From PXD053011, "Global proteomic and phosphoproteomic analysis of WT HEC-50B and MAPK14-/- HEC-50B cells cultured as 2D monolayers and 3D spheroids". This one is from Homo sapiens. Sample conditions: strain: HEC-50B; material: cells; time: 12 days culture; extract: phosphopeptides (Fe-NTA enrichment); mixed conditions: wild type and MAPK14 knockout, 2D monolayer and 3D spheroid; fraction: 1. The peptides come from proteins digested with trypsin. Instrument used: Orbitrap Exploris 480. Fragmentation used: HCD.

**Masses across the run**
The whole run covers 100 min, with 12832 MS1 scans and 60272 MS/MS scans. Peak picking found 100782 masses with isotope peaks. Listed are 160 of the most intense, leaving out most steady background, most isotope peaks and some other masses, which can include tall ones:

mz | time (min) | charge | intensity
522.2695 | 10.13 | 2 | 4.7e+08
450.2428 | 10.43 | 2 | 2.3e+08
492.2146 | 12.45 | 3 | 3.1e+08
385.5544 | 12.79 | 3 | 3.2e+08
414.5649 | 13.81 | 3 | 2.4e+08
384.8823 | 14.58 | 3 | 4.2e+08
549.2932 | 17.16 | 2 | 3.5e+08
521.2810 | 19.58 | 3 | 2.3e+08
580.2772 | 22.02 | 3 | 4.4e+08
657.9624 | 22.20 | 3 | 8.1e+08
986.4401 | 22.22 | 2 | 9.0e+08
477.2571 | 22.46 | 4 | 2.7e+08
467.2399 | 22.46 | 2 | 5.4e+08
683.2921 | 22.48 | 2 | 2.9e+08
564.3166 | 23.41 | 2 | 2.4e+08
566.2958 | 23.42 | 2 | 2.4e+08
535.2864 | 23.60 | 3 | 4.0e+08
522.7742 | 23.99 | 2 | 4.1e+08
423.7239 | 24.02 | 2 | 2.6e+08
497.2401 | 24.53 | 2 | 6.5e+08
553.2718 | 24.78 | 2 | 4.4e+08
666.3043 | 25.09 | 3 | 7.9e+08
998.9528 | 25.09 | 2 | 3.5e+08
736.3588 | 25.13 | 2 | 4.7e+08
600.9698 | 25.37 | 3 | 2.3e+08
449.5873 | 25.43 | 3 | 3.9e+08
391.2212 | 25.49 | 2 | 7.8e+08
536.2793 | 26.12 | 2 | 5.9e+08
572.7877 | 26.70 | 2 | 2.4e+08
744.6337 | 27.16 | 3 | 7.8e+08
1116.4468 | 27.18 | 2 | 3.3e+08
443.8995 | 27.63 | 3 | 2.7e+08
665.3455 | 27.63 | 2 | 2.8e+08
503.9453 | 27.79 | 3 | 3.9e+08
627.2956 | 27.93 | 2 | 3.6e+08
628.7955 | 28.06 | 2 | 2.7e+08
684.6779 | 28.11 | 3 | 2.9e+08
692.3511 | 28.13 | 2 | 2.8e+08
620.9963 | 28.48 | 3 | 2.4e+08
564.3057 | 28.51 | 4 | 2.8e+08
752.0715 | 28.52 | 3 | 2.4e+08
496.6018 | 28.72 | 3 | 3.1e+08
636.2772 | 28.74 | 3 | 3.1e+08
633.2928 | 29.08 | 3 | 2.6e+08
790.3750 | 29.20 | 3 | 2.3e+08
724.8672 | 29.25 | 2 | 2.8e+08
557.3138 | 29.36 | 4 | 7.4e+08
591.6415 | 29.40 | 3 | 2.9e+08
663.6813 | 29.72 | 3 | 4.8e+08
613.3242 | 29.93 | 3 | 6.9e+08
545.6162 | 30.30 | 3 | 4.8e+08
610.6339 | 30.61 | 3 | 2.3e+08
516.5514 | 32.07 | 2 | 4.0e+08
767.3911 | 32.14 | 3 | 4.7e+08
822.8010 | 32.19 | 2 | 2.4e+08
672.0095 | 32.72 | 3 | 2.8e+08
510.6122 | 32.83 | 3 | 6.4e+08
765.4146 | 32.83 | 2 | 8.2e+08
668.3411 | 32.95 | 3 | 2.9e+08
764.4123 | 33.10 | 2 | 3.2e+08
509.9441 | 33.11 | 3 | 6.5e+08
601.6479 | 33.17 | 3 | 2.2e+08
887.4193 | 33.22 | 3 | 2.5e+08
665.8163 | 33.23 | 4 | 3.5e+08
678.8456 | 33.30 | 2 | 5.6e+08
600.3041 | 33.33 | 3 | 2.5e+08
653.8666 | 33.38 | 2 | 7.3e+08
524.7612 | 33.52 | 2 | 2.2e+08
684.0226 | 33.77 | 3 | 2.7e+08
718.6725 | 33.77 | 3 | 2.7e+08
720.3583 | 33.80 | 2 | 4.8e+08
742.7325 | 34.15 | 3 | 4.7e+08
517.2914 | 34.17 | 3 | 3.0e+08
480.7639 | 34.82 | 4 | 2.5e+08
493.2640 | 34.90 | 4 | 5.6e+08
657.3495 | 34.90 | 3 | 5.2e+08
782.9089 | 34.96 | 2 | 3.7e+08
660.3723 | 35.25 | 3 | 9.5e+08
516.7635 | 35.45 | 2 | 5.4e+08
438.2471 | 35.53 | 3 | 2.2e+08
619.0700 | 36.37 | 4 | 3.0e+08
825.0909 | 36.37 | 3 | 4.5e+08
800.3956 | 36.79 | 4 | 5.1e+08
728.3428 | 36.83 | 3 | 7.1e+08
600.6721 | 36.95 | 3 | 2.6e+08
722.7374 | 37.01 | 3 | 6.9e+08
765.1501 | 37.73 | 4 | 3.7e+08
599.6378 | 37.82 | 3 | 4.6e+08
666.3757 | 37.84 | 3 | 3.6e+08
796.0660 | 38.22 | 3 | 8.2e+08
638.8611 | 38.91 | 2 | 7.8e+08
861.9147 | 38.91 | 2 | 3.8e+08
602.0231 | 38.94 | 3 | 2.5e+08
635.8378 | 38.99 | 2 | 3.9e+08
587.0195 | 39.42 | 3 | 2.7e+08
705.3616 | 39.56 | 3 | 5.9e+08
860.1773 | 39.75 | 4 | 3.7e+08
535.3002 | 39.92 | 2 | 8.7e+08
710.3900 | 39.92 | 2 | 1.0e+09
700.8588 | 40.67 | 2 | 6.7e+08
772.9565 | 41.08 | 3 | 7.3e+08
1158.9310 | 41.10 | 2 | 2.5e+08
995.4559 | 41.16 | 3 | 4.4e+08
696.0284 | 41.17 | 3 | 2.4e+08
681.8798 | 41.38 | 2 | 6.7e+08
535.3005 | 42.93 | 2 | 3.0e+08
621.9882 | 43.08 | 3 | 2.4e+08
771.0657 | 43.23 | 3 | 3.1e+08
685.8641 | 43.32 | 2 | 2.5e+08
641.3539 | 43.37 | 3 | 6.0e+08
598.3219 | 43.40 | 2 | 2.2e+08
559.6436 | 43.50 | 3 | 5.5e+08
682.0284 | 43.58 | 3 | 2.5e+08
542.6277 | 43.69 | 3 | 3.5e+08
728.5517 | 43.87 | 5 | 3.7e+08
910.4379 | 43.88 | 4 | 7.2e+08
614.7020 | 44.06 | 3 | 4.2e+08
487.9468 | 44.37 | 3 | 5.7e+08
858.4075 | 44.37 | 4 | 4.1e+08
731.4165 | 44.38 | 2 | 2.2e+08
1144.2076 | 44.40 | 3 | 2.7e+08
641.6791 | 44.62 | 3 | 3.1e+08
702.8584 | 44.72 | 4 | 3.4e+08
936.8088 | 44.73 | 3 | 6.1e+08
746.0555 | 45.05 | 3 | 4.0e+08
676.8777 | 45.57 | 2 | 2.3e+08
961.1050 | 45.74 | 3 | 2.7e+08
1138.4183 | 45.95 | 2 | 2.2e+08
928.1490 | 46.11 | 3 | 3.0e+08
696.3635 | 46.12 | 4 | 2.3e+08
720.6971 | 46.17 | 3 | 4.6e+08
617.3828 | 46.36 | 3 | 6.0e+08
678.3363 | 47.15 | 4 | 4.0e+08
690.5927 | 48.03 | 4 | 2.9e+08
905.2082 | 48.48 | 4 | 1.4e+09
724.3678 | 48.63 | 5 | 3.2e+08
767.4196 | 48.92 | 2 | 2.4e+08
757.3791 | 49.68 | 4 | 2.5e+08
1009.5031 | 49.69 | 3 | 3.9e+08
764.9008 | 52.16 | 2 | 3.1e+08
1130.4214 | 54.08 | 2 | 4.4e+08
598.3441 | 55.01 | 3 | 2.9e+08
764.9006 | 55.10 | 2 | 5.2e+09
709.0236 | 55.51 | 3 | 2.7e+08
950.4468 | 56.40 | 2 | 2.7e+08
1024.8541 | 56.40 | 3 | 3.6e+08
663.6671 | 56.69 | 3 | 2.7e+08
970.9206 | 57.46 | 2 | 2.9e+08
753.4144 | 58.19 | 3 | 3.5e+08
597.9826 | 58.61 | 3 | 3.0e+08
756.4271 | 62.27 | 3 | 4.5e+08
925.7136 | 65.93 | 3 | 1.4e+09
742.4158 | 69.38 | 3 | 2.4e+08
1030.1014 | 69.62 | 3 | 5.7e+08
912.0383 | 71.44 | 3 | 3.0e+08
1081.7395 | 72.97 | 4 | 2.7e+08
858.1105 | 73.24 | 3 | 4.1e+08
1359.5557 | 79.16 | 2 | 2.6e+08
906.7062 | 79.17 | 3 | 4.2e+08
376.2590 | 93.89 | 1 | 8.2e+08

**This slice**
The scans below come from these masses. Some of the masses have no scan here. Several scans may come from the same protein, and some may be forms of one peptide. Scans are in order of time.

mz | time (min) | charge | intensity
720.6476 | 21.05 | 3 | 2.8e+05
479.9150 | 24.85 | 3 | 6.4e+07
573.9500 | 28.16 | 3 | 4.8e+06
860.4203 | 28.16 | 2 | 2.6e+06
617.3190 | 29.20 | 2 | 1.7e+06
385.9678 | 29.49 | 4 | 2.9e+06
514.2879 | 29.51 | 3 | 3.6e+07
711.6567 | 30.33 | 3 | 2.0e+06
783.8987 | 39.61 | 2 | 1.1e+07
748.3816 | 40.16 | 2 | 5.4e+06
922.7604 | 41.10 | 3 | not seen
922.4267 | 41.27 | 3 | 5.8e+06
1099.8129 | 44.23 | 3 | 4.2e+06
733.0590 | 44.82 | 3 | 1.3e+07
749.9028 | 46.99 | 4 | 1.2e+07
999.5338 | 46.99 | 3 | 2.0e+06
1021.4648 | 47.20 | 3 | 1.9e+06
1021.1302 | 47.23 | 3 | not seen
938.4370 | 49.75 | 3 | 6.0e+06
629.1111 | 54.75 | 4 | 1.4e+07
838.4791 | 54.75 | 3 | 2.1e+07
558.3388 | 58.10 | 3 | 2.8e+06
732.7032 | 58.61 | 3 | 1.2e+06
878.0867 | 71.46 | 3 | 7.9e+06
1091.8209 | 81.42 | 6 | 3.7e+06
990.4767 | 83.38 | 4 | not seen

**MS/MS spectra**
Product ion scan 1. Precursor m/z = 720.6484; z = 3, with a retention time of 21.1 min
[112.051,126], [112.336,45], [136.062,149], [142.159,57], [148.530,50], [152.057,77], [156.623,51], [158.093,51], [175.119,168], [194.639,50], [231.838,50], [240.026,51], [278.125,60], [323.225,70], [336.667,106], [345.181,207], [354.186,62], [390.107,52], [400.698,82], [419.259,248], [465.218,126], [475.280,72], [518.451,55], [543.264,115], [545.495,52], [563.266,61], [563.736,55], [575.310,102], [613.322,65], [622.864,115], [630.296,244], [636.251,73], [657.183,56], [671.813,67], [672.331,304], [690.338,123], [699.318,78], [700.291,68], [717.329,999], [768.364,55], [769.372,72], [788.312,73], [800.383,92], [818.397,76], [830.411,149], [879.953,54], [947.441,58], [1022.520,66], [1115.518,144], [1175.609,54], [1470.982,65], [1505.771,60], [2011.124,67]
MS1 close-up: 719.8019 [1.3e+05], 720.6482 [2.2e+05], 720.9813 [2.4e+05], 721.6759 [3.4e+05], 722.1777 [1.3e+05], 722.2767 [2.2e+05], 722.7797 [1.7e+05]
Interpreted peaks: 158.093: y1-NH3, 175.119: y1, 419.259: b1, 543.264: y5, 575.310: b3-H3PO4, 630.296: y6, 690.338: b4-H3PO4, 699.318: y7-H2O, 717.329: y7, 788.312: b4, 818.397: b5-H3PO4, 830.411: y8, 947.441: b6-H3PO4, 1115.518: y11
Proposed peptides:
- (+304.21)-NSS(+79.97)DQEGNNISSSSGHR (prob. 0.55)
- (+304.21)-NS(+79.97)SDQEGNNISSSSGHR (prob. 0.45)
Source protein: MAX gene-associated protein (MGA, Q8IWI9)

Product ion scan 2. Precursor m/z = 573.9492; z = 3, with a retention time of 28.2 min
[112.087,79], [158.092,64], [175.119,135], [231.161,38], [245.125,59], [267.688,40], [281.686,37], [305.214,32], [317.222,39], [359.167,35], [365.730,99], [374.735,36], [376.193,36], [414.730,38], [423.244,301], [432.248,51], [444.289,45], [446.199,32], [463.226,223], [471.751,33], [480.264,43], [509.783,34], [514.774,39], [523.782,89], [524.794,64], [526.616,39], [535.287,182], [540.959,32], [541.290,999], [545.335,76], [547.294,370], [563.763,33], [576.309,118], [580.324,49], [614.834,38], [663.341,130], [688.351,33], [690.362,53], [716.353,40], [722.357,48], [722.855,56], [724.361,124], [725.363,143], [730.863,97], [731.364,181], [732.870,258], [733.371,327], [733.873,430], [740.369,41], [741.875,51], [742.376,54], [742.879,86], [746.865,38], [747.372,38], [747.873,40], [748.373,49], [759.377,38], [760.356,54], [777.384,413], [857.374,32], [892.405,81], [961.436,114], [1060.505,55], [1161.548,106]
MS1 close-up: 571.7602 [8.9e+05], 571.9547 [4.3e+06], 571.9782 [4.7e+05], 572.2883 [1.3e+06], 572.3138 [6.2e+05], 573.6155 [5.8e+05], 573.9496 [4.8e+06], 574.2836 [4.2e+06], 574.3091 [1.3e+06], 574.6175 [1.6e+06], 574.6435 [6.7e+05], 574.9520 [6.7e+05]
Interpreted peaks: 112.087: imm R-NH3, 158.092: y1-NH3, 175.119: y1, 231.161: b1++, 245.125: y2-NH3, 281.686: b2++, 305.214: cleaved tag, 359.167: y3-NH3, 365.730: b4-H3PO4++, 376.193: y3, 423.244: b5-H3PO4++, 446.199: y4-NH3, 463.226: y4, 480.264: b6-H3PO4++, 523.782: b7-H3PO4++, 541.290: parent-H3PO4+++, 545.335: b2-NH3, 563.763: b7-H2O++, 576.309: y5, 580.324: b8-H3PO4++, 663.341: y6, 759.377: y7-H2O, 760.356: y7-NH3, 777.384: y7, 892.405: y8, 961.436: y9-H3PO4, 1060.505: y10-H3PO4, 1161.548: y11-H3PO4
Proposed peptides:
- (+304.21)-RTVS(+79.97)DNSLSNSR (prob. 0.99)
Source protein: Formin-binding protein 1 (FNBP1, Q96RU3)

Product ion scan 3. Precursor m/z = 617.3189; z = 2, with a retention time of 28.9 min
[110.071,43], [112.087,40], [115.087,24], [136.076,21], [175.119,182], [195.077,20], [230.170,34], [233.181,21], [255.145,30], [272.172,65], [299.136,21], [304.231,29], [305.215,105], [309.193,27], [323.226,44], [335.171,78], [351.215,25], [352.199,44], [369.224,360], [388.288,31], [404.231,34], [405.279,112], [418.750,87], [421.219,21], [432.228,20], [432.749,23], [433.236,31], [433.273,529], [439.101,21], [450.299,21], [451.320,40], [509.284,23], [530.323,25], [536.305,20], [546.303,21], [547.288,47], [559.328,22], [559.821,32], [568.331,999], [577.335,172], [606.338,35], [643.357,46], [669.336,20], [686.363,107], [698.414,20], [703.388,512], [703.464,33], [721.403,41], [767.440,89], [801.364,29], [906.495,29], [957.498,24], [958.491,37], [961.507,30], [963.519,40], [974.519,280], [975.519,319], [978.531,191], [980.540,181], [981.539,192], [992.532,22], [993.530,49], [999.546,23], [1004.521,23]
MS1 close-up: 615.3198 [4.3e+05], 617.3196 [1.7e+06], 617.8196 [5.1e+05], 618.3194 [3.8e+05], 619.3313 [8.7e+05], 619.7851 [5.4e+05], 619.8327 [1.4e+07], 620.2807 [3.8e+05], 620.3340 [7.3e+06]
Interpreted peaks: 112.087: imm R-NH3, 175.119: y1, 255.145: y2-NH3, 272.172: y2, 305.215: cleaved tag, 351.215: y3-H2O, 352.199: y3-NH3, 369.224: y3, 405.279: a1, 433.273: b1, 509.284: y5-H3PO4, 530.323: b2, 568.331: parent-H3PO4++, 606.338: y6-H3PO4, 698.414: b4, 703.388: y7-H3PO4, 767.440: b5-H3PO4, 801.364: y7
Proposed peptides:
- (+304.21)-QPPAS(+79.97)PPR (prob. 0.99)
Source protein: Proline-rich protein 14 (PRR14, Q9BWN1)

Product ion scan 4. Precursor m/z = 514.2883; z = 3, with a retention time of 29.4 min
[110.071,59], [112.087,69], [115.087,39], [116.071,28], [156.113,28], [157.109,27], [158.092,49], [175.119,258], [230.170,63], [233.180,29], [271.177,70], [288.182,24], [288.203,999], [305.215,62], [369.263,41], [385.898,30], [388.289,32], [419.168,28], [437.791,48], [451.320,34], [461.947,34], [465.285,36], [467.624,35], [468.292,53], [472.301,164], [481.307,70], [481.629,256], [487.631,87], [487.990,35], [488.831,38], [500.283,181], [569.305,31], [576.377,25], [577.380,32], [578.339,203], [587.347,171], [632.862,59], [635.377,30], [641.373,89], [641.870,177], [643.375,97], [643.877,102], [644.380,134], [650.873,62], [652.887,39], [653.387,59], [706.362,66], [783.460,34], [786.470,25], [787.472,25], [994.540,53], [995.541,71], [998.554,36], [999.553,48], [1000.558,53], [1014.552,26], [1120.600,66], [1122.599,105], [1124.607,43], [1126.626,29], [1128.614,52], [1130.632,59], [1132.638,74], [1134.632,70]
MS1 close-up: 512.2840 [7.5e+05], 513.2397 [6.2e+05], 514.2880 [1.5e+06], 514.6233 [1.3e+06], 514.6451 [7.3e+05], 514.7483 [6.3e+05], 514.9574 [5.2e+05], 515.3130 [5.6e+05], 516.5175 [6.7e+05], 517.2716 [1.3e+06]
Interpreted peaks: 110.071: imm H, 112.087: imm R-NH3, 157.109: y1-H2O, 158.092: y1-NH3, 175.119: y1, 271.177: y2-NH3, 288.203: y2, 305.215: cleaved tag, 369.263: b1++, 437.791: b2++, 472.301: b3-H3PO4++, 481.629: parent-H3PO4+++, 500.283: y4, 569.305: y5-H3PO4, 578.339: b5-H3PO4++, 706.362: y6-H3PO4
Proposed peptides:
- (+304.21)-K(+304.21)HS(+79.97)PDLR (prob. 0.99)
Source protein: MAX gene-associated protein (MGA, Q8IWI9)

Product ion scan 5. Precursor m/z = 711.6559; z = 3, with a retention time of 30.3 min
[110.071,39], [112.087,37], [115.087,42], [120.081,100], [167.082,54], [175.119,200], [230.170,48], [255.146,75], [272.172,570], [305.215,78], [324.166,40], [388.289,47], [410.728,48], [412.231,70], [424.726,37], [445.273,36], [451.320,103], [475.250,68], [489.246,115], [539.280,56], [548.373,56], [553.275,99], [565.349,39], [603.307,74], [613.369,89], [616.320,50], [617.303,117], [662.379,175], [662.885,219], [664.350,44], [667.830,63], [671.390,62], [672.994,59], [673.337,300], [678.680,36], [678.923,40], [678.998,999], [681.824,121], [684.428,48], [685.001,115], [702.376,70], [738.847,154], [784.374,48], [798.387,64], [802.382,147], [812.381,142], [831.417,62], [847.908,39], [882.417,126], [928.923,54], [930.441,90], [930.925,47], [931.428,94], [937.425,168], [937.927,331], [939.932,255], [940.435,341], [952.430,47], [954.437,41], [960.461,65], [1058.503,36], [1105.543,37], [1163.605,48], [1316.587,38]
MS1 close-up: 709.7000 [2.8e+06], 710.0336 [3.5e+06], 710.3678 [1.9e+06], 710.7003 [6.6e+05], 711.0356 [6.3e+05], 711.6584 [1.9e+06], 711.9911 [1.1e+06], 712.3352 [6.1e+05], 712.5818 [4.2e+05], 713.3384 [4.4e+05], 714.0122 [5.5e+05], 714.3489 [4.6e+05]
Interpreted peaks: 112.087: imm R-NH3, 120.081: imm F, 175.119: y1, 255.146: y2-NH3, 272.172: y2, 305.215: cleaved tag, 412.231: y4-H3PO4, 424.726: b4++, 489.246: b5++, 553.275: b6++, 616.320: y6-H3PO4, 617.303: b7++, 673.337: y7-H3PO4, 678.998: parent-H3PO4+++, 681.824: b8++, 702.376: b3-NH3, 738.847: b10++, 802.382: y8-H3PO4, 812.381: b11++, 831.417: b4-NH3, 847.908: b12++, 882.417: b13-H3PO4++, 930.441: y9-H3PO4, 960.461: b5-NH3, 1058.503: y10-H3PO4, 1105.543: b6, 1316.587: y12-H3PO4
Proposed peptides:
- (+304.21)-REEEEQQEGGFAS(+79.97)PR (prob. 0.99)
Source protein: E3 ubiquitin-protein ligase UHRF1 (UHRF1, Q96T88)

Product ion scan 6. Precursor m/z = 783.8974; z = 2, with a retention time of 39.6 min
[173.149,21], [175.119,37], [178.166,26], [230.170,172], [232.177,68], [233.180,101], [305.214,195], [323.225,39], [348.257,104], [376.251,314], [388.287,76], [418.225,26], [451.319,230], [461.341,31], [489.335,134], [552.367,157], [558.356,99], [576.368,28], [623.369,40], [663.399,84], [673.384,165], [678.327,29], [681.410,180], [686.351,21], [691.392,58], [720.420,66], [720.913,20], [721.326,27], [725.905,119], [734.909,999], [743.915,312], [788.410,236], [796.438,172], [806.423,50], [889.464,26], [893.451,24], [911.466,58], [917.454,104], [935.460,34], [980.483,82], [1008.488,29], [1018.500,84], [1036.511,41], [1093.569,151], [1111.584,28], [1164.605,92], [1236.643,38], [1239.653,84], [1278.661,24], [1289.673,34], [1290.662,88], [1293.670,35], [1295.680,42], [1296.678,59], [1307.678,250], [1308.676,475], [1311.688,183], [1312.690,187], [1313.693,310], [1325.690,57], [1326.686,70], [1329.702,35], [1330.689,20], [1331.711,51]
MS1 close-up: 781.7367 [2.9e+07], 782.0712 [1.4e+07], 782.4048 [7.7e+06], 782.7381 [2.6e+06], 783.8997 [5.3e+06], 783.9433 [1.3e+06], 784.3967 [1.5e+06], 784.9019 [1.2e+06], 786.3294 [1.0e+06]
Interpreted peaks: 305.214: cleaved tag, 348.257: a1, 376.251: b1, 451.319: y1, 461.341: a2, 489.335: b2, 552.367: y2, 558.356: b3-H3PO4, 663.399: y3-H2O, 673.384: b4-H3PO4, 681.410: y3, 734.909: parent-H3PO4++, 788.410: b5-H3PO4, 796.438: y4, 893.451: y5-H2O, 911.466: y5, 917.454: b6-H3PO4, 980.483: y6-H3PO4, 1018.500: b7-H3PO4, 1093.569: y7-H3PO4
Proposed peptides:
- (+304.21)-ALS(+79.97)DDETK(+304.21) (prob. 0.99)
Source protein: DNA polymerase delta subunit 3 (POLD3, Q15054)

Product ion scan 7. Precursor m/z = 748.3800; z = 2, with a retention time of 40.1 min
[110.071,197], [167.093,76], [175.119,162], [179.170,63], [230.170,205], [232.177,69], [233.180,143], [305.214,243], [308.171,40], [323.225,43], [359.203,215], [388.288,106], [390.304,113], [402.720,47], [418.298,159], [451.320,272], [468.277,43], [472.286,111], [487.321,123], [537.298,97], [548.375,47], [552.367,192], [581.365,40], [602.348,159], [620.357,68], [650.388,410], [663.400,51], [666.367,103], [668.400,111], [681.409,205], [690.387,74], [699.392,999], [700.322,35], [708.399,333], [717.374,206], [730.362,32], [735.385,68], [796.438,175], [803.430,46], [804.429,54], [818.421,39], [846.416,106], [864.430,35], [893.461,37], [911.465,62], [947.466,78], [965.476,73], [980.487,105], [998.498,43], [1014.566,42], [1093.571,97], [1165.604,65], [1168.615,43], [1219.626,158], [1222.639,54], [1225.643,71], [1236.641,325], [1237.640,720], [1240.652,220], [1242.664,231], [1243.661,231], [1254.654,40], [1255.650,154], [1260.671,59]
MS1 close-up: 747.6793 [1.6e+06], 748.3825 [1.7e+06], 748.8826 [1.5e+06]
Compared with scan 6, the neutral mass is about 71.03 Da lighter. Recurring here: that scan's y1, y2, y3, y4 and y5. Shifted by that mass: that scan's b2 to 418.298 (b1 here).
Interpreted peaks: 305.214: cleaved tag, 390.304: a1, 418.298: b1, 451.320: y1, 487.321: b2-H3PO4, 552.367: y2, 602.348: b3-H3PO4, 663.400: y3-H2O, 681.409: y3, 699.392: parent-H3PO4++, 700.322: b3, 717.374: b4-H3PO4, 796.438: y4, 846.416: b5-H3PO4, 893.461: y5-H2O, 911.465: y5, 947.466: b6-H3PO4, 980.487: y6-H3PO4
Proposed peptides:
- (+304.21)-LS(+79.97)DDETK(+304.21) (prob. 0.99)
Source protein: DNA polymerase delta subunit 3 (POLD3, Q15054) (or a close relative)

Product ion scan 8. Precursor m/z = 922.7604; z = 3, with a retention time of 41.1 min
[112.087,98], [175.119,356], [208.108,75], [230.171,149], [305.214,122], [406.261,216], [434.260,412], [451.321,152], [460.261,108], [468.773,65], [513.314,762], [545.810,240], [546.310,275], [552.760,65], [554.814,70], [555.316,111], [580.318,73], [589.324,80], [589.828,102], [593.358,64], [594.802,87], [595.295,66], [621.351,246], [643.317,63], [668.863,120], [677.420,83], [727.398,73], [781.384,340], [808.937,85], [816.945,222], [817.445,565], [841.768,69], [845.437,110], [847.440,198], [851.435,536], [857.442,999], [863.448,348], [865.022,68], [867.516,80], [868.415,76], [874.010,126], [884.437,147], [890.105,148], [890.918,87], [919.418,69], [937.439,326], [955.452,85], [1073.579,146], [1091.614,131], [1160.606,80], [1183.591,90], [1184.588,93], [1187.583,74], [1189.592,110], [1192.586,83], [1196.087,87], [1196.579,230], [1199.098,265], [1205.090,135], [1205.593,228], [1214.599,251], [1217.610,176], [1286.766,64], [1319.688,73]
Interpreted peaks: 112.087: imm R-NH3, 175.119: y1, 305.214: cleaved tag, 406.261: b1, 434.260: y7++, 468.773: y8-H3PO4++, 513.314: y4, 545.810: y10-H3PO4++, 546.310: y10-H3PO4++ M+1, 580.318: internal-PTRPQ, 589.324: y11-H3PO4++, 589.828: y11-H3PO4++ M+1, 593.358: a3, 594.802: y10++, 621.351: b3, 781.384: b4, 816.945: y16-H3PO4++, 817.445: y16-H3PO4++ M+1, 867.516: y7, 868.415: b5, 937.439: b6-H3PO4
Proposed peptides:
- (+304.21)-TSQC(+57.02)SS(+79.97)PSLSASPGS(+79.97)PTRPQIR as its M+1 isotope (prob. 0.75)
- (+304.21)-TSQC(+57.02)SSPS(+79.97)LSASPGS(+79.97)PTRPQIR as its M+1 isotope (prob. 0.05)
- (+304.21)-TSQC(+57.02)SSPSLSAS(+79.97)PGS(+79.97)PTRPQIR as its M+1 isotope (prob. 0.05)
- (+304.21)-TSQC(+57.02)SSPSLS(+79.97)ASPGS(+79.97)PTRPQIR as its M+1 isotope (prob. 0.05)
Source protein: Zinc finger E-box-binding homeobox 1 (ZEB1, P37275)

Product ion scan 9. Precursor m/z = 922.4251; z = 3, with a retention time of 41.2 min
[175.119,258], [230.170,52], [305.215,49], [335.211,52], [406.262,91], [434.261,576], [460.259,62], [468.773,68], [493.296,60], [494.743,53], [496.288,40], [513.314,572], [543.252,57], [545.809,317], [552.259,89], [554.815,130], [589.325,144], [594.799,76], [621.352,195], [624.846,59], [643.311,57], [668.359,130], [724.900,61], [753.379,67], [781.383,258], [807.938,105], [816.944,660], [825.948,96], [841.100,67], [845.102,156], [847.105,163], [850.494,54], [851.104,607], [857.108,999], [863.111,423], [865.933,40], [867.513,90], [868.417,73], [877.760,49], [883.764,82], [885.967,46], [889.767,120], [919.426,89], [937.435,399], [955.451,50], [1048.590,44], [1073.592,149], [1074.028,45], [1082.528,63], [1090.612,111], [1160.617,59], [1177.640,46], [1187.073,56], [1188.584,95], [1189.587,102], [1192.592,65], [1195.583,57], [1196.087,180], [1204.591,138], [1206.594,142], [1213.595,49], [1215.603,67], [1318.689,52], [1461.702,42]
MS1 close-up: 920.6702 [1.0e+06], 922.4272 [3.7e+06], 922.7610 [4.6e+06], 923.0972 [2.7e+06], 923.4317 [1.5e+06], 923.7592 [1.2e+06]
Interpreted peaks: 175.119: y1, 305.215: cleaved tag, 335.211: y5++, 406.262: b1, 434.261: y7++, 468.773: y8-H3PO4++, 493.296: b2, 496.288: y4-NH3, 513.314: y4, 545.809: y10-H3PO4++, 589.325: y11-H3PO4++, 594.799: y10++, 621.352: b3, 624.846: y12-H3PO4++, 668.359: y13-H3PO4++, 724.900: y14-H3PO4++, 781.383: b4, 816.944: y16-H3PO4++, 850.494: y7-NH3, 865.933: y16++, 867.513: y7, 868.417: b5, 889.767: parent-H3PO4+++, 937.435: b6-H3PO4, 1090.612: y10-H3PO4, 1177.640: y11-H3PO4, 1188.584: y10, 1189.587: y10 M+1
Proposed peptides:
- (+304.21)-TSQC(+57.02)SS(+79.97)PSLSASPGS(+79.97)PTRPQIR (prob. 0.98)
Source protein: Zinc finger E-box-binding homeobox 1 (ZEB1, P37275)

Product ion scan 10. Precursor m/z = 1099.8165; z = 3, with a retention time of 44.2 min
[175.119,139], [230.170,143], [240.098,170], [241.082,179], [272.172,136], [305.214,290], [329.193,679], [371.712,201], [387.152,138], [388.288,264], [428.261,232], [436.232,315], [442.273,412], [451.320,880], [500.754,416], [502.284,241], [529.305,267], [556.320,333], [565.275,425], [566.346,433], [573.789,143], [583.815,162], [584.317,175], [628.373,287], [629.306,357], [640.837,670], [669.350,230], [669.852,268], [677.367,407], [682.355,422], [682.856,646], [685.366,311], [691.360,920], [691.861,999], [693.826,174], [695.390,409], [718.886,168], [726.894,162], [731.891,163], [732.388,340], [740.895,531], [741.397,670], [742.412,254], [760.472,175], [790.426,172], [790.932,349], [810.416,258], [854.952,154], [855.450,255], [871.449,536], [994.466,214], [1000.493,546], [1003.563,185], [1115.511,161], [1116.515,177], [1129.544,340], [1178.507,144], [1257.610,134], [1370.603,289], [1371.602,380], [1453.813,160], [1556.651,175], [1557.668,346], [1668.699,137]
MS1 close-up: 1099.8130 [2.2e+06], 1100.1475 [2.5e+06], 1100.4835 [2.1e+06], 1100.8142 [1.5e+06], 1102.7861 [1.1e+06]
Interpreted peaks: 305.214: cleaved tag, 451.320: y1, 502.284: b6++, 566.346: y2, 583.815: b7++, 584.317: b7++ M+1, 640.837: b8++, 682.355: b9-H2O++, 682.856: b9-H2O++ M+1, 691.360: b9++, 691.861: b9++ M+1, 695.390: y3, 731.891: b10-H2O++, 732.388: b10-NH3++, 740.895: b10++, 741.397: b10++ M+1, 790.426: b11++, 810.416: y4, 854.952: b12++, 855.450: b12++ M+1, 994.466: y6-H3PO4, 1003.563: b6
Proposed peptides:
- (+304.21)-RNNVTNYNTVVETNS(+79.97)DS(+79.97)DDEDK(+304.21) (prob. 0.70)
- (+304.21)-RNNVTNYNTVVET(+79.97)NSDS(+79.97)DDEDK(+304.21) (prob. 0.25)
Source protein: Zinc finger E-box-binding homeobox 1 (ZEB1, P37275)

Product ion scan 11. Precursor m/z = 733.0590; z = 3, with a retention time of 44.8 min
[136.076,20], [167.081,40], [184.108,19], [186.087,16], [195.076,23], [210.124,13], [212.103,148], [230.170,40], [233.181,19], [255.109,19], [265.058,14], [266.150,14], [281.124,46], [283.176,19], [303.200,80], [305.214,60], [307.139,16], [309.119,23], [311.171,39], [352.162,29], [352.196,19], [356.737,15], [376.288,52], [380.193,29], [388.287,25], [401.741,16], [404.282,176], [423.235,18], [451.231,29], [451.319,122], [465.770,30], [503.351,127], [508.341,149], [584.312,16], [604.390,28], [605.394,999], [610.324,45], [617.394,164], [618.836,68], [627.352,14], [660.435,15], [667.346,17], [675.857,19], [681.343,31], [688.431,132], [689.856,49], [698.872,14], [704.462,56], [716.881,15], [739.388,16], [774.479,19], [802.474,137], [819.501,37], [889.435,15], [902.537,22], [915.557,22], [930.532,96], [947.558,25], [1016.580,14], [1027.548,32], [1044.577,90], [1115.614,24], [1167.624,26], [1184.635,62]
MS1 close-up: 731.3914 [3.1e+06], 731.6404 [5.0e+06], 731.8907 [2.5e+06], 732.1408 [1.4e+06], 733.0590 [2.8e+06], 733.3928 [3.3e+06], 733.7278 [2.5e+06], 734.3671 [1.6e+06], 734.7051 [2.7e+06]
Interpreted peaks: 184.108: internal-PN-CO, 186.087: internal-NA, 212.103: internal-PN, 265.058: internal-S(+79.97)P, 303.200: y3++, 305.214: cleaved tag, 311.171: internal-PNV, 376.288: a1, 404.282: b1, 451.319: y1, 503.351: b2, 508.341: y2, 605.394: y3, 617.394: b3, 660.435: a4, 688.431: b4, 704.462: y4, 774.479: a5, 802.474: b5, 902.537: a6, 915.557: y6, 930.532: b6, 1016.580: a7, 1027.548: b7-NH3, 1044.577: b7, 1115.614: b8, 1184.635: b9-H3PO4
Proposed peptides:
- (+304.21)-VVNANQNAS(+79.97)PNVPGK(+304.21) (prob. 0.99)
Source protein: MAX gene-associated protein (MGA, Q8IWI9)

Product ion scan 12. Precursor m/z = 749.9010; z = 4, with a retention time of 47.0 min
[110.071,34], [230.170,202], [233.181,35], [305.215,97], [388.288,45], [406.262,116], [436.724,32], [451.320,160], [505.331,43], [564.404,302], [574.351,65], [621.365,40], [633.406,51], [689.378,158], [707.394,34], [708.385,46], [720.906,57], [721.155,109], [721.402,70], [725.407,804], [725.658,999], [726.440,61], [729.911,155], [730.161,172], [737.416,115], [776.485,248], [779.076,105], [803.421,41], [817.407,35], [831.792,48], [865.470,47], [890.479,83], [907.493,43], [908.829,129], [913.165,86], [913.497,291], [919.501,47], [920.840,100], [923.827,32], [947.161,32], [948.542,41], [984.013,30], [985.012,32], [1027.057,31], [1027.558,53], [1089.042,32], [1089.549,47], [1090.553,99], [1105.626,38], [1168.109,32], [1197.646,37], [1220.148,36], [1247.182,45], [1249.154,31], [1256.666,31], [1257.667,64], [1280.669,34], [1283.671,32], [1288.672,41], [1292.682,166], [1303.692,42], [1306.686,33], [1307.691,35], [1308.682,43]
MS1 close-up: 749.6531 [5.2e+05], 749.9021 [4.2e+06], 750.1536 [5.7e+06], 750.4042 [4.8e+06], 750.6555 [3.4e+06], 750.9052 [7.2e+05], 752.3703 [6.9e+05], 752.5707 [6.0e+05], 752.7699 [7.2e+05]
Interpreted peaks: 305.215: cleaved tag, 406.262: b1, 451.320: y1, 505.331: b2, 564.404: y2, 574.351: b3-H3PO4, 633.406: y6++, 689.378: b4-H3PO4, 725.407: parent-H3PO4++++, 725.658: parent-H3PO4++++ M+1, 726.440: y8++, 737.416: y15+++, 776.485: y4, 803.421: b5-H3PO4, 817.407: b13-H3PO4++, 948.542: y12++, 1105.626: y15++, 1168.109: b17-H3PO4++, 1197.646: y17-H3PO4++, 1247.182: y18-H3PO4++
Proposed peptides:
- (+304.21)-TVS(+79.97)DNSLSNSRGEGK(+304.21)PDLK(+304.21) (prob. 0.95)
Source protein: Formin-binding protein 1 (FNBP1, Q96RU3)

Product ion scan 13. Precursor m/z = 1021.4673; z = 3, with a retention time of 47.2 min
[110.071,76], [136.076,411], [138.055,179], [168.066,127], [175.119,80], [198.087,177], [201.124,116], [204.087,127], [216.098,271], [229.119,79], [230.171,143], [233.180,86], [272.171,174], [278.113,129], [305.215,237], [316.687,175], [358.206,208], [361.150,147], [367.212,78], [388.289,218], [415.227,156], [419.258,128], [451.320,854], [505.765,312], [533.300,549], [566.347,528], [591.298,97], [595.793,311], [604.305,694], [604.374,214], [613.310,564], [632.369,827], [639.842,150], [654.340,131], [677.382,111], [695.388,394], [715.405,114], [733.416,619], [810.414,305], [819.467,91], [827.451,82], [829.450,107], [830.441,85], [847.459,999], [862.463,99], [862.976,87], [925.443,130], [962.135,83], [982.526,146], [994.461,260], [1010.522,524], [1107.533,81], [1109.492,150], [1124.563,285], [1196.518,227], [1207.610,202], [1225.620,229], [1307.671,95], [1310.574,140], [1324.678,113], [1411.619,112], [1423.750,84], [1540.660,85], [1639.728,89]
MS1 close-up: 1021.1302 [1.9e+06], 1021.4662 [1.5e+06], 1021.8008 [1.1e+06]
Interpreted peaks: 136.076: imm Y, 198.087: internal-TN-H2O, 201.124: internal-VT, 216.098: internal-TN, 229.119: internal-VE, 278.113: internal-NY, 305.215: cleaved tag, 419.258: b1, 451.320: y1, 533.300: b2, 566.347: y2, 604.374: a3, 632.369: b3, 677.382: y3-H2O, 695.388: y3, 715.405: b4-H2O, 733.416: b4, 810.414: y4, 819.467: a5, 829.450: b5-H2O, 847.459: b5, 925.443: y5, 982.526: a6, 994.461: y6-H3PO4, 1010.522: b6, 1107.533: b7-NH3, 1109.492: y7-H3PO4, 1124.563: b7, 1196.518: y8-H3PO4, 1207.610: b8-H2O, 1225.620: b8, 1310.574: y9-H3PO4, 1324.678: b9, 1411.619: y10-H3PO4, 1423.750: b10, 1540.660: y11-H3PO4, 1639.728: y12-H3PO4
Proposed peptides:
- (+304.21)-NNVTNYNTVVETNSDS(+79.97)DDEDK(+304.21) as its M+1 isotope (prob. 0.98)
Source protein: Zinc finger E-box-binding homeobox 1 (ZEB1, P37275)

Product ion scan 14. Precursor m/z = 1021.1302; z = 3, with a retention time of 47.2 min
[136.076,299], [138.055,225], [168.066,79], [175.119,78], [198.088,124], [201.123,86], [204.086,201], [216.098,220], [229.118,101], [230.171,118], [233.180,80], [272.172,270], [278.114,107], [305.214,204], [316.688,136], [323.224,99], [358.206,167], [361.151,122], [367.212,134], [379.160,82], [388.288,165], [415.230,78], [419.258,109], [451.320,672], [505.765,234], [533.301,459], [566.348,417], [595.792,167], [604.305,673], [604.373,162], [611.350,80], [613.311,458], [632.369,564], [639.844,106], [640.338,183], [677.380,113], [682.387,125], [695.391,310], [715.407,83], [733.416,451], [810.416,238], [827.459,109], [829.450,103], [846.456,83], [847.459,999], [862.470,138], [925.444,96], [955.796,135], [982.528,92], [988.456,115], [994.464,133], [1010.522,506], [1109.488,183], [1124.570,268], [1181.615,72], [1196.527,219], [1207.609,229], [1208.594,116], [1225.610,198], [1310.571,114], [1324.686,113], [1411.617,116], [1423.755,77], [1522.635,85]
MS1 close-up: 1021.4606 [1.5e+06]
Interpreted peaks: 136.076: imm Y, 198.088: internal-TN-H2O, 201.123: internal-VT, 216.098: internal-TN, 229.118: internal-VE, 278.114: internal-NY, 305.214: cleaved tag, 361.151: internal-TNY-H2O, 379.160: internal-TNY, 419.258: b1, 451.320: y1, 533.301: b2, 566.348: y2, 604.373: a3, 632.369: b3, 677.380: y3-H2O, 695.391: y3, 715.407: b4-H2O, 733.416: b4, 810.416: y4, 829.450: b5-H2O, 847.459: b5, 925.444: y5, 982.528: a6, 994.464: y6-H3PO4, 1010.522: b6, 1109.488: y7-H3PO4, 1124.570: b7, 1196.527: y8-H3PO4, 1207.609: b8-H2O, 1208.594: b8-NH3, 1225.610: b8, 1310.571: y9-H3PO4, 1324.686: b9, 1411.617: y10-H3PO4, 1423.755: b10
Proposed peptides:
- (+304.21)-NNVTNYNTVVETNSDS(+79.97)DDEDK(+304.21) (prob. 0.98)
Source protein: Zinc finger E-box-binding homeobox 1 (ZEB1, P37275)

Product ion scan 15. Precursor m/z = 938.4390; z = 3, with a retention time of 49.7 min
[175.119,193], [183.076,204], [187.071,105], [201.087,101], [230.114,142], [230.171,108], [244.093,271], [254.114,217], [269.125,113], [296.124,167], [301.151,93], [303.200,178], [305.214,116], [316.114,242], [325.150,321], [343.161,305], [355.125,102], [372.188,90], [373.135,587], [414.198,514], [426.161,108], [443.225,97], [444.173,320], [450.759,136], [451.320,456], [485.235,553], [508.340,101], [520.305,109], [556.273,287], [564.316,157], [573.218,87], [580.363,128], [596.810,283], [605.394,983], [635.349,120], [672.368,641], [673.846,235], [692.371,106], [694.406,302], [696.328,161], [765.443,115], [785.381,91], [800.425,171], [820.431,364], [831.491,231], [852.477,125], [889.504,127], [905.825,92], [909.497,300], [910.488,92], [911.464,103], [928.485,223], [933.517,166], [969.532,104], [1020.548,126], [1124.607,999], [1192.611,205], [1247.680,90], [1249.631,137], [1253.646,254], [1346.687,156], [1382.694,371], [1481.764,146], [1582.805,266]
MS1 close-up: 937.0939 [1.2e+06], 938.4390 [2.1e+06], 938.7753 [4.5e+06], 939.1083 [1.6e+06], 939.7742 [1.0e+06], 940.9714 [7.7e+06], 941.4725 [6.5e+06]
Interpreted peaks: 303.200: y3++, 305.214: cleaved tag, 450.759: y6-H3PO4++, 451.320: y1, 508.340: y2, 564.316: b2, 605.394: y3, 635.349: b3, 692.371: b4, 820.431: b5, 831.491: y5, 933.517: b6, 1020.548: b7, 1247.680: b9
Proposed peptides:
- (+304.21)-MQAGQISVQSSEPS(+79.97)S(+79.97)PEPGK(+304.21) as its M+1 isotope (prob. 0.50)
- (+304.21)-MQAGQISVQSS(+79.97)EPSS(+79.97)PEPGK(+304.21) as its M+1 isotope (prob. 0.30)
- (+304.21)-MQAGQISVQS(+79.97)SEPSS(+79.97)PEPGK(+304.21) as its M+1 isotope (prob. 0.15)
Source protein: Zinc finger E-box-binding homeobox 1 (ZEB1, P37275)

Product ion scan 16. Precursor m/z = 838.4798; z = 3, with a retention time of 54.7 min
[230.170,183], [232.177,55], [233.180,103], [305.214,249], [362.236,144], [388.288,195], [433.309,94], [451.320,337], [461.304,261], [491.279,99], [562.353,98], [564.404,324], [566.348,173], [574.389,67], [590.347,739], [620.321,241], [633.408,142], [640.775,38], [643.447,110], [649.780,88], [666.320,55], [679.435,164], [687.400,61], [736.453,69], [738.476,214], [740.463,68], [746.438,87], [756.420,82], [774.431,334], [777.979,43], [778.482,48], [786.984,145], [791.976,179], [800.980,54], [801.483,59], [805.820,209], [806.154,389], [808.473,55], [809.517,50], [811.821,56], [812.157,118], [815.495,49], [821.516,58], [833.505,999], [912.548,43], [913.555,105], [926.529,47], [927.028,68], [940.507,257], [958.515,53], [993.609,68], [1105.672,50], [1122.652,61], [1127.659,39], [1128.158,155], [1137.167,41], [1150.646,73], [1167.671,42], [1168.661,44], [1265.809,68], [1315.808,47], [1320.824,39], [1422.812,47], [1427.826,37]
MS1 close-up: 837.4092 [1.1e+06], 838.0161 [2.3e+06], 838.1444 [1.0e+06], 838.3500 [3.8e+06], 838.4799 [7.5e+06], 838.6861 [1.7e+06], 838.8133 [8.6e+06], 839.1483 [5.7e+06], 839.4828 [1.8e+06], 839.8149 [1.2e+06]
Interpreted peaks: 305.214: cleaved tag, 362.236: b1, 433.309: a2, 451.320: y1, 461.304: b2, 562.353: a3, 564.404: y2, 590.347: b3, 633.408: y6++, 643.447: internal-PIK(+304.21), 679.435: y3, 687.400: b4, 736.453: y4, 738.476: y8++, 746.438: a5, 756.420: b5-H2O, 774.431: b5, 791.976: b10-H3PO4++, 805.820: parent-H3PO4+++, 806.154: parent-H3PO4+++ M+1, 815.495: y5-H2O, 821.516: y10-H3PO4++, 833.505: y5, 912.548: internal-PIK(+304.21)PGD, 913.555: y12-H3PO4++, 926.529: b13-H3PO4++, 927.028: b13-H3PO4++ M+1, 940.507: b7-H3PO4, 1150.646: b9-H3PO4, 1265.809: y6
Proposed peptides:
- (+304.21)-GVEPSPS(+79.97)PIK(+304.21)PGDIK(+304.21) (prob. 0.99)
Source protein: Ubiquitin recognition factor in ER-associated degradation protein 1 (UFD1, Q92890)

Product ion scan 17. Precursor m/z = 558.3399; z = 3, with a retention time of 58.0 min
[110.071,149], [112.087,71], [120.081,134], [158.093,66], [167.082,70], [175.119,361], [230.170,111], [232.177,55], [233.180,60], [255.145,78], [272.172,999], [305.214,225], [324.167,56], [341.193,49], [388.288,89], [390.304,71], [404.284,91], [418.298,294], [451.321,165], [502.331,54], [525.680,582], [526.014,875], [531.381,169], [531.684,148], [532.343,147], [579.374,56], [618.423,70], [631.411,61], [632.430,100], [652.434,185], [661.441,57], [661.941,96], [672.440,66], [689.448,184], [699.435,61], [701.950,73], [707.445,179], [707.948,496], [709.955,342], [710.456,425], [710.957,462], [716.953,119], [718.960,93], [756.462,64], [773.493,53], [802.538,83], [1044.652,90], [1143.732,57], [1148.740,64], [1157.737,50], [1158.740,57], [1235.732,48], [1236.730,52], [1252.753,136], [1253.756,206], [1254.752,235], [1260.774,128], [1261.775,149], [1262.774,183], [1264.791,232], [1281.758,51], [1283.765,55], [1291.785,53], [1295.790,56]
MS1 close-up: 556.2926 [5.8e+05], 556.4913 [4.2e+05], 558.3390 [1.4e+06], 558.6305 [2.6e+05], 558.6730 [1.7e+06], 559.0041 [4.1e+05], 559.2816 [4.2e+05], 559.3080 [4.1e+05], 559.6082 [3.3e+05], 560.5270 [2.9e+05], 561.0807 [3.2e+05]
Interpreted peaks: 112.087: imm R-NH3, 158.093: y1-NH3, 175.119: y1, 255.145: y2-NH3, 272.172: y2, 305.214: cleaved tag, 341.193: y3-H3PO4, 390.304: a1, 418.298: b1, 525.680: parent-H3PO4+++, 526.014: parent-H3PO4+++ M+1, 531.381: b2, 579.374: y8-H3PO4++, 632.430: b3, 652.434: b7-H3PO4++, 689.448: b4, 773.493: y4-H3PO4, 802.538: b5, 1044.652: y7-H3PO4, 1157.737: y8-H3PO4, 1158.740: y8-H3PO4 M+1
Proposed peptides:
- (+304.21)-LLTGIK(+304.21)S(+79.97)PR (prob. 0.99)
Source protein: MAX gene-associated protein (MGA, Q8IWI9)

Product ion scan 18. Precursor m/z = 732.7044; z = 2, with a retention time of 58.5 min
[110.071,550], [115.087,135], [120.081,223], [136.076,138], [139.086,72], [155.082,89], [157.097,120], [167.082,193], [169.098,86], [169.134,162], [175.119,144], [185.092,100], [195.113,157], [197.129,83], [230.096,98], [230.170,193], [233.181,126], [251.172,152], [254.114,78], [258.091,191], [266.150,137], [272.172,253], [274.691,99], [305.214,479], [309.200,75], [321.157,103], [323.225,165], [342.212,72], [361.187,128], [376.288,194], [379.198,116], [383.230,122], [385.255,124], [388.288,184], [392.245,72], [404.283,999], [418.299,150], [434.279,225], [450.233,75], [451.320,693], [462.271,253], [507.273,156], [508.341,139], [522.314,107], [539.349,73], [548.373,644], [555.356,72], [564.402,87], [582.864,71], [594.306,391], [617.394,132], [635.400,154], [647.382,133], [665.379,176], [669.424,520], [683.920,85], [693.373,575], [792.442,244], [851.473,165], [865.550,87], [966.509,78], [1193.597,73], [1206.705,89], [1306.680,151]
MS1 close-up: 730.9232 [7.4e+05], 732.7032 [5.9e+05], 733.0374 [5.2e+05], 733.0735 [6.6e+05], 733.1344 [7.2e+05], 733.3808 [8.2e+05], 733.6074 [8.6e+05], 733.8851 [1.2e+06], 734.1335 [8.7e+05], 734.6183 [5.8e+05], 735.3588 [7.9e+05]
Interpreted peaks: no ion series assigned
Proposed peptides: no reliable match

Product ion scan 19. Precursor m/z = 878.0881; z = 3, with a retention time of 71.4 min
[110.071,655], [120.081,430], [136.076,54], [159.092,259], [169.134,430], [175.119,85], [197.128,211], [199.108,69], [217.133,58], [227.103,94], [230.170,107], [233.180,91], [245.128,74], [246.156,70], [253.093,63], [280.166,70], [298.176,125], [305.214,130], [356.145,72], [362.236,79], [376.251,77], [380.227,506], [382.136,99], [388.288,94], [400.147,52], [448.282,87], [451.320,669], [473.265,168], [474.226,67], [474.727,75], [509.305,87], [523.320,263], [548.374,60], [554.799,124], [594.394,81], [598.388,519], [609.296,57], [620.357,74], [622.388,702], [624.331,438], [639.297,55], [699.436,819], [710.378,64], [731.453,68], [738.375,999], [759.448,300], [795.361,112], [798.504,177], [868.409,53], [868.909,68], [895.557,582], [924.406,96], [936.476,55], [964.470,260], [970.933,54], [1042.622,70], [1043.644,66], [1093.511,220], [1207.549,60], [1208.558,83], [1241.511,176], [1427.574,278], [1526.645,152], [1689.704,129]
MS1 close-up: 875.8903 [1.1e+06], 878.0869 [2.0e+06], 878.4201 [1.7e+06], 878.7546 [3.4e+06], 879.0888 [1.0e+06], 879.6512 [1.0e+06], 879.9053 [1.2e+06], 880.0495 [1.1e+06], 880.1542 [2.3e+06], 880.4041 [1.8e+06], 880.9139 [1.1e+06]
Interpreted peaks: 120.081: imm F, 169.134: internal-PV-CO, 197.128: internal-PV, 199.108: internal-PE-CO, 217.133: internal-FP-CO, 227.103: internal-PE, 245.128: internal-FP, 280.166: internal-PVT-H2O, 298.176: internal-PVT, 305.214: cleaved tag, 356.145: internal-PEE, 362.236: b1, 448.282: y5++, 451.320: y1, 509.305: b2, 598.388: y2, 624.331: b3, 699.436: y3, 710.378: a4, 738.375: b4, 798.504: y4, 895.557: y5, 936.476: a6, 964.470: b6, 1042.622: y6, 1093.511: b7, 1207.549: b8, 1208.558: b8 M+1
Proposed peptides:
- (+304.21)-GFDNPEENS(+79.97)SEFPVTFK(+304.21) (prob. 0.50)
- (+304.21)-GFDNPEENSS(+79.97)EFPVTFK(+304.21) (prob. 0.50)
Source protein: MAX gene-associated protein (MGA, Q8IWI9)

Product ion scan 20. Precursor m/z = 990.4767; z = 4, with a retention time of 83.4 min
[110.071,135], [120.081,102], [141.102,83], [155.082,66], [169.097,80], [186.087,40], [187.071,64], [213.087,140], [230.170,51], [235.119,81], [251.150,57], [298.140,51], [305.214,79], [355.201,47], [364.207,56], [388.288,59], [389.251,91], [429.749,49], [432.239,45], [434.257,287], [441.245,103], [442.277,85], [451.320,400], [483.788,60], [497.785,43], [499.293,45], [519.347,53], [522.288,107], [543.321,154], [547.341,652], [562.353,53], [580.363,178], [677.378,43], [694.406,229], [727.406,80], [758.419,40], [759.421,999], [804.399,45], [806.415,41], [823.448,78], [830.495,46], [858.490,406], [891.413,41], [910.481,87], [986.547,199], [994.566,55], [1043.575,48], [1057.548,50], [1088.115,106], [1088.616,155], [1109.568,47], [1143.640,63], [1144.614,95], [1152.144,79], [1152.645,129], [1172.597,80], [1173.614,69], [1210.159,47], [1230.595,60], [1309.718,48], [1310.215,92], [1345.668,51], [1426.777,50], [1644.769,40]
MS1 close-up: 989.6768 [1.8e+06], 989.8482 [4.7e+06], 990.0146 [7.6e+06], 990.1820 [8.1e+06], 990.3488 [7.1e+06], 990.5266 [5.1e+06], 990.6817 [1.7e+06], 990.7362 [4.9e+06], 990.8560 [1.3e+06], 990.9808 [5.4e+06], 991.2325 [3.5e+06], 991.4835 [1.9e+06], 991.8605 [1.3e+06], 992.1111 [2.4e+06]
Interpreted peaks: 110.071: imm H, 120.081: imm F, 186.087: internal-QG, 187.071: internal-GE, 213.087: internal-PD, 251.150: internal-LH, 305.214: cleaved tag, 434.257: b1, 451.320: y1, 519.347: a2, 547.341: b2, 562.353: y2-H2O, 580.363: y2, 677.378: y3-NH3, 694.406: y3, 759.421: b4, 806.415: y4-NH3, 823.448: y4, 830.495: a5, 858.490: b5, 891.413: y12++, 910.481: y5, 986.547: b6, 1043.575: b7, 1057.548: y6, 1109.568: y16++, 1644.769: y11
Proposed peptides:
- (+304.21)-ELPDVQGESDSIS(+79.97)PLLLHLEDDDFSENEK(+304.21) (prob. 0.60)
- (+304.21)-ELPDVQGES(+79.97)DSISPLLLHLEDDDFSENEK(+304.21) (prob. 0.20)
- (+304.21)-ELPDVQGESDS(+79.97)ISPLLLHLEDDDFSENEK(+304.21) (prob. 0.20)
Source protein: MAX gene-associated protein (MGA, Q8IWI9)

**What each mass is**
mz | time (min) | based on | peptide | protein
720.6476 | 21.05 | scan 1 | (+304.21)-NSS(+79.97)DQEGNNISSSSGHR (site uncertain) | MGA
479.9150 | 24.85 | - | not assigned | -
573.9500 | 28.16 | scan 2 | (+304.21)-RTVS(+79.97)DNSLSNSR | FNBP1
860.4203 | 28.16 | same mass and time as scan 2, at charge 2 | (+304.21)-RTVS(+79.97)DNSLSNSR | FNBP1
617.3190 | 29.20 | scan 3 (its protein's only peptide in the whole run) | (+304.21)-QPPAS(+79.97)PPR | PRR14 (rests on one peptide)
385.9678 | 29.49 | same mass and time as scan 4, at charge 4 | (+304.21)-K(+304.21)HS(+79.97)PDLR | MGA
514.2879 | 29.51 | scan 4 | (+304.21)-K(+304.21)HS(+79.97)PDLR | MGA
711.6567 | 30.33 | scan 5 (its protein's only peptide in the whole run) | (+304.21)-REEEEQQEGGFAS(+79.97)PR | UHRF1 (rests on one peptide)
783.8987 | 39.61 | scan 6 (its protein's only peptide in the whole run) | (+304.21)-ALS(+79.97)DDETK(+304.21) | POLD3 (rests on one peptide)
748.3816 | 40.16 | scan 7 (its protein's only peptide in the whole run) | (+304.21)-LS(+79.97)DDETK(+304.21) | POLD3 (or a close relative) (rests on one peptide)
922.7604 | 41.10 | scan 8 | (+304.21)-TSQC(+57.02)SS(+79.97)PSLSASPGS(+79.97)PTRPQIR as its M+1 isotope (site uncertain) | ZEB1
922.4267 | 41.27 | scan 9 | (+304.21)-TSQC(+57.02)SS(+79.97)PSLSASPGS(+79.97)PTRPQIR | ZEB1
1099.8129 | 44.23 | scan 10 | (+304.21)-RNNVTNYNTVVETNS(+79.97)DS(+79.97)DDEDK(+304.21) (site uncertain) | ZEB1
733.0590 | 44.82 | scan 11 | (+304.21)-VVNANQNAS(+79.97)PNVPGK(+304.21) | MGA
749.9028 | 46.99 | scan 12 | (+304.21)-TVS(+79.97)DNSLSNSRGEGK(+304.21)PDLK(+304.21) | FNBP1
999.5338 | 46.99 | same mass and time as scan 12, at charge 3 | (+304.21)-TVS(+79.97)DNSLSNSRGEGK(+304.21)PDLK(+304.21) | FNBP1
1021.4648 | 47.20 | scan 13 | (+304.21)-NNVTNYNTVVETNSDS(+79.97)DDEDK(+304.21) as its M+1 isotope | ZEB1
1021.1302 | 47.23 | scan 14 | (+304.21)-NNVTNYNTVVETNSDS(+79.97)DDEDK(+304.21) | ZEB1
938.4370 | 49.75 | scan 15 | (+304.21)-MQAGQISVQSSEPS(+79.97)S(+79.97)PEPGK(+304.21) as its M+1 isotope (site uncertain) | ZEB1
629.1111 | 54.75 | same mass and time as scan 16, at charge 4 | (+304.21)-GVEPSPS(+79.97)PIK(+304.21)PGDIK(+304.21) | UFD1
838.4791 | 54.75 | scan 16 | (+304.21)-GVEPSPS(+79.97)PIK(+304.21)PGDIK(+304.21) | UFD1
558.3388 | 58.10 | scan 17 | (+304.21)-LLTGIK(+304.21)S(+79.97)PR | MGA
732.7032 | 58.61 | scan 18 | not assigned | -
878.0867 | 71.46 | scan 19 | (+304.21)-GFDNPEENS(+79.97)SEFPVTFK(+304.21) (site uncertain) | MGA
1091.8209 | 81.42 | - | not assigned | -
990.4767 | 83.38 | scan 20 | (+304.21)-ELPDVQGESDSIS(+79.97)PLLLHLEDDDFSENEK(+304.21) (site uncertain) | MGA

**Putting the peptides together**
- Scans 1, 4, 11, 17, 19 and 20: 6 peptides of MAX gene-associated protein (MGA, Q8IWI9). These scans cover residues 275-291, 532-538, 599-613, 1202-1210, 2119-2135 and 2886-2914 of its 3065 residues.
- Scans 2 and 12: 2 peptides of Formin-binding protein 1 (FNBP1, Q96RU3). These scans cover residues 293-312 of its 617 residues.
- Scans 6 and 7: 2 peptides of DNA polymerase delta subunit 3 (POLD3, Q15054). These scans cover residues 305-312 of its 466 residues. 1 of the peptides could also come from a close relative.
- Scans 8, 9, 10, 13, 14 and 15: 4 peptides of Zinc finger E-box-binding homeobox 1 (ZEB1, P37275). These scans cover residues 17-38, 308-329 and 632-651 of its 1124 residues.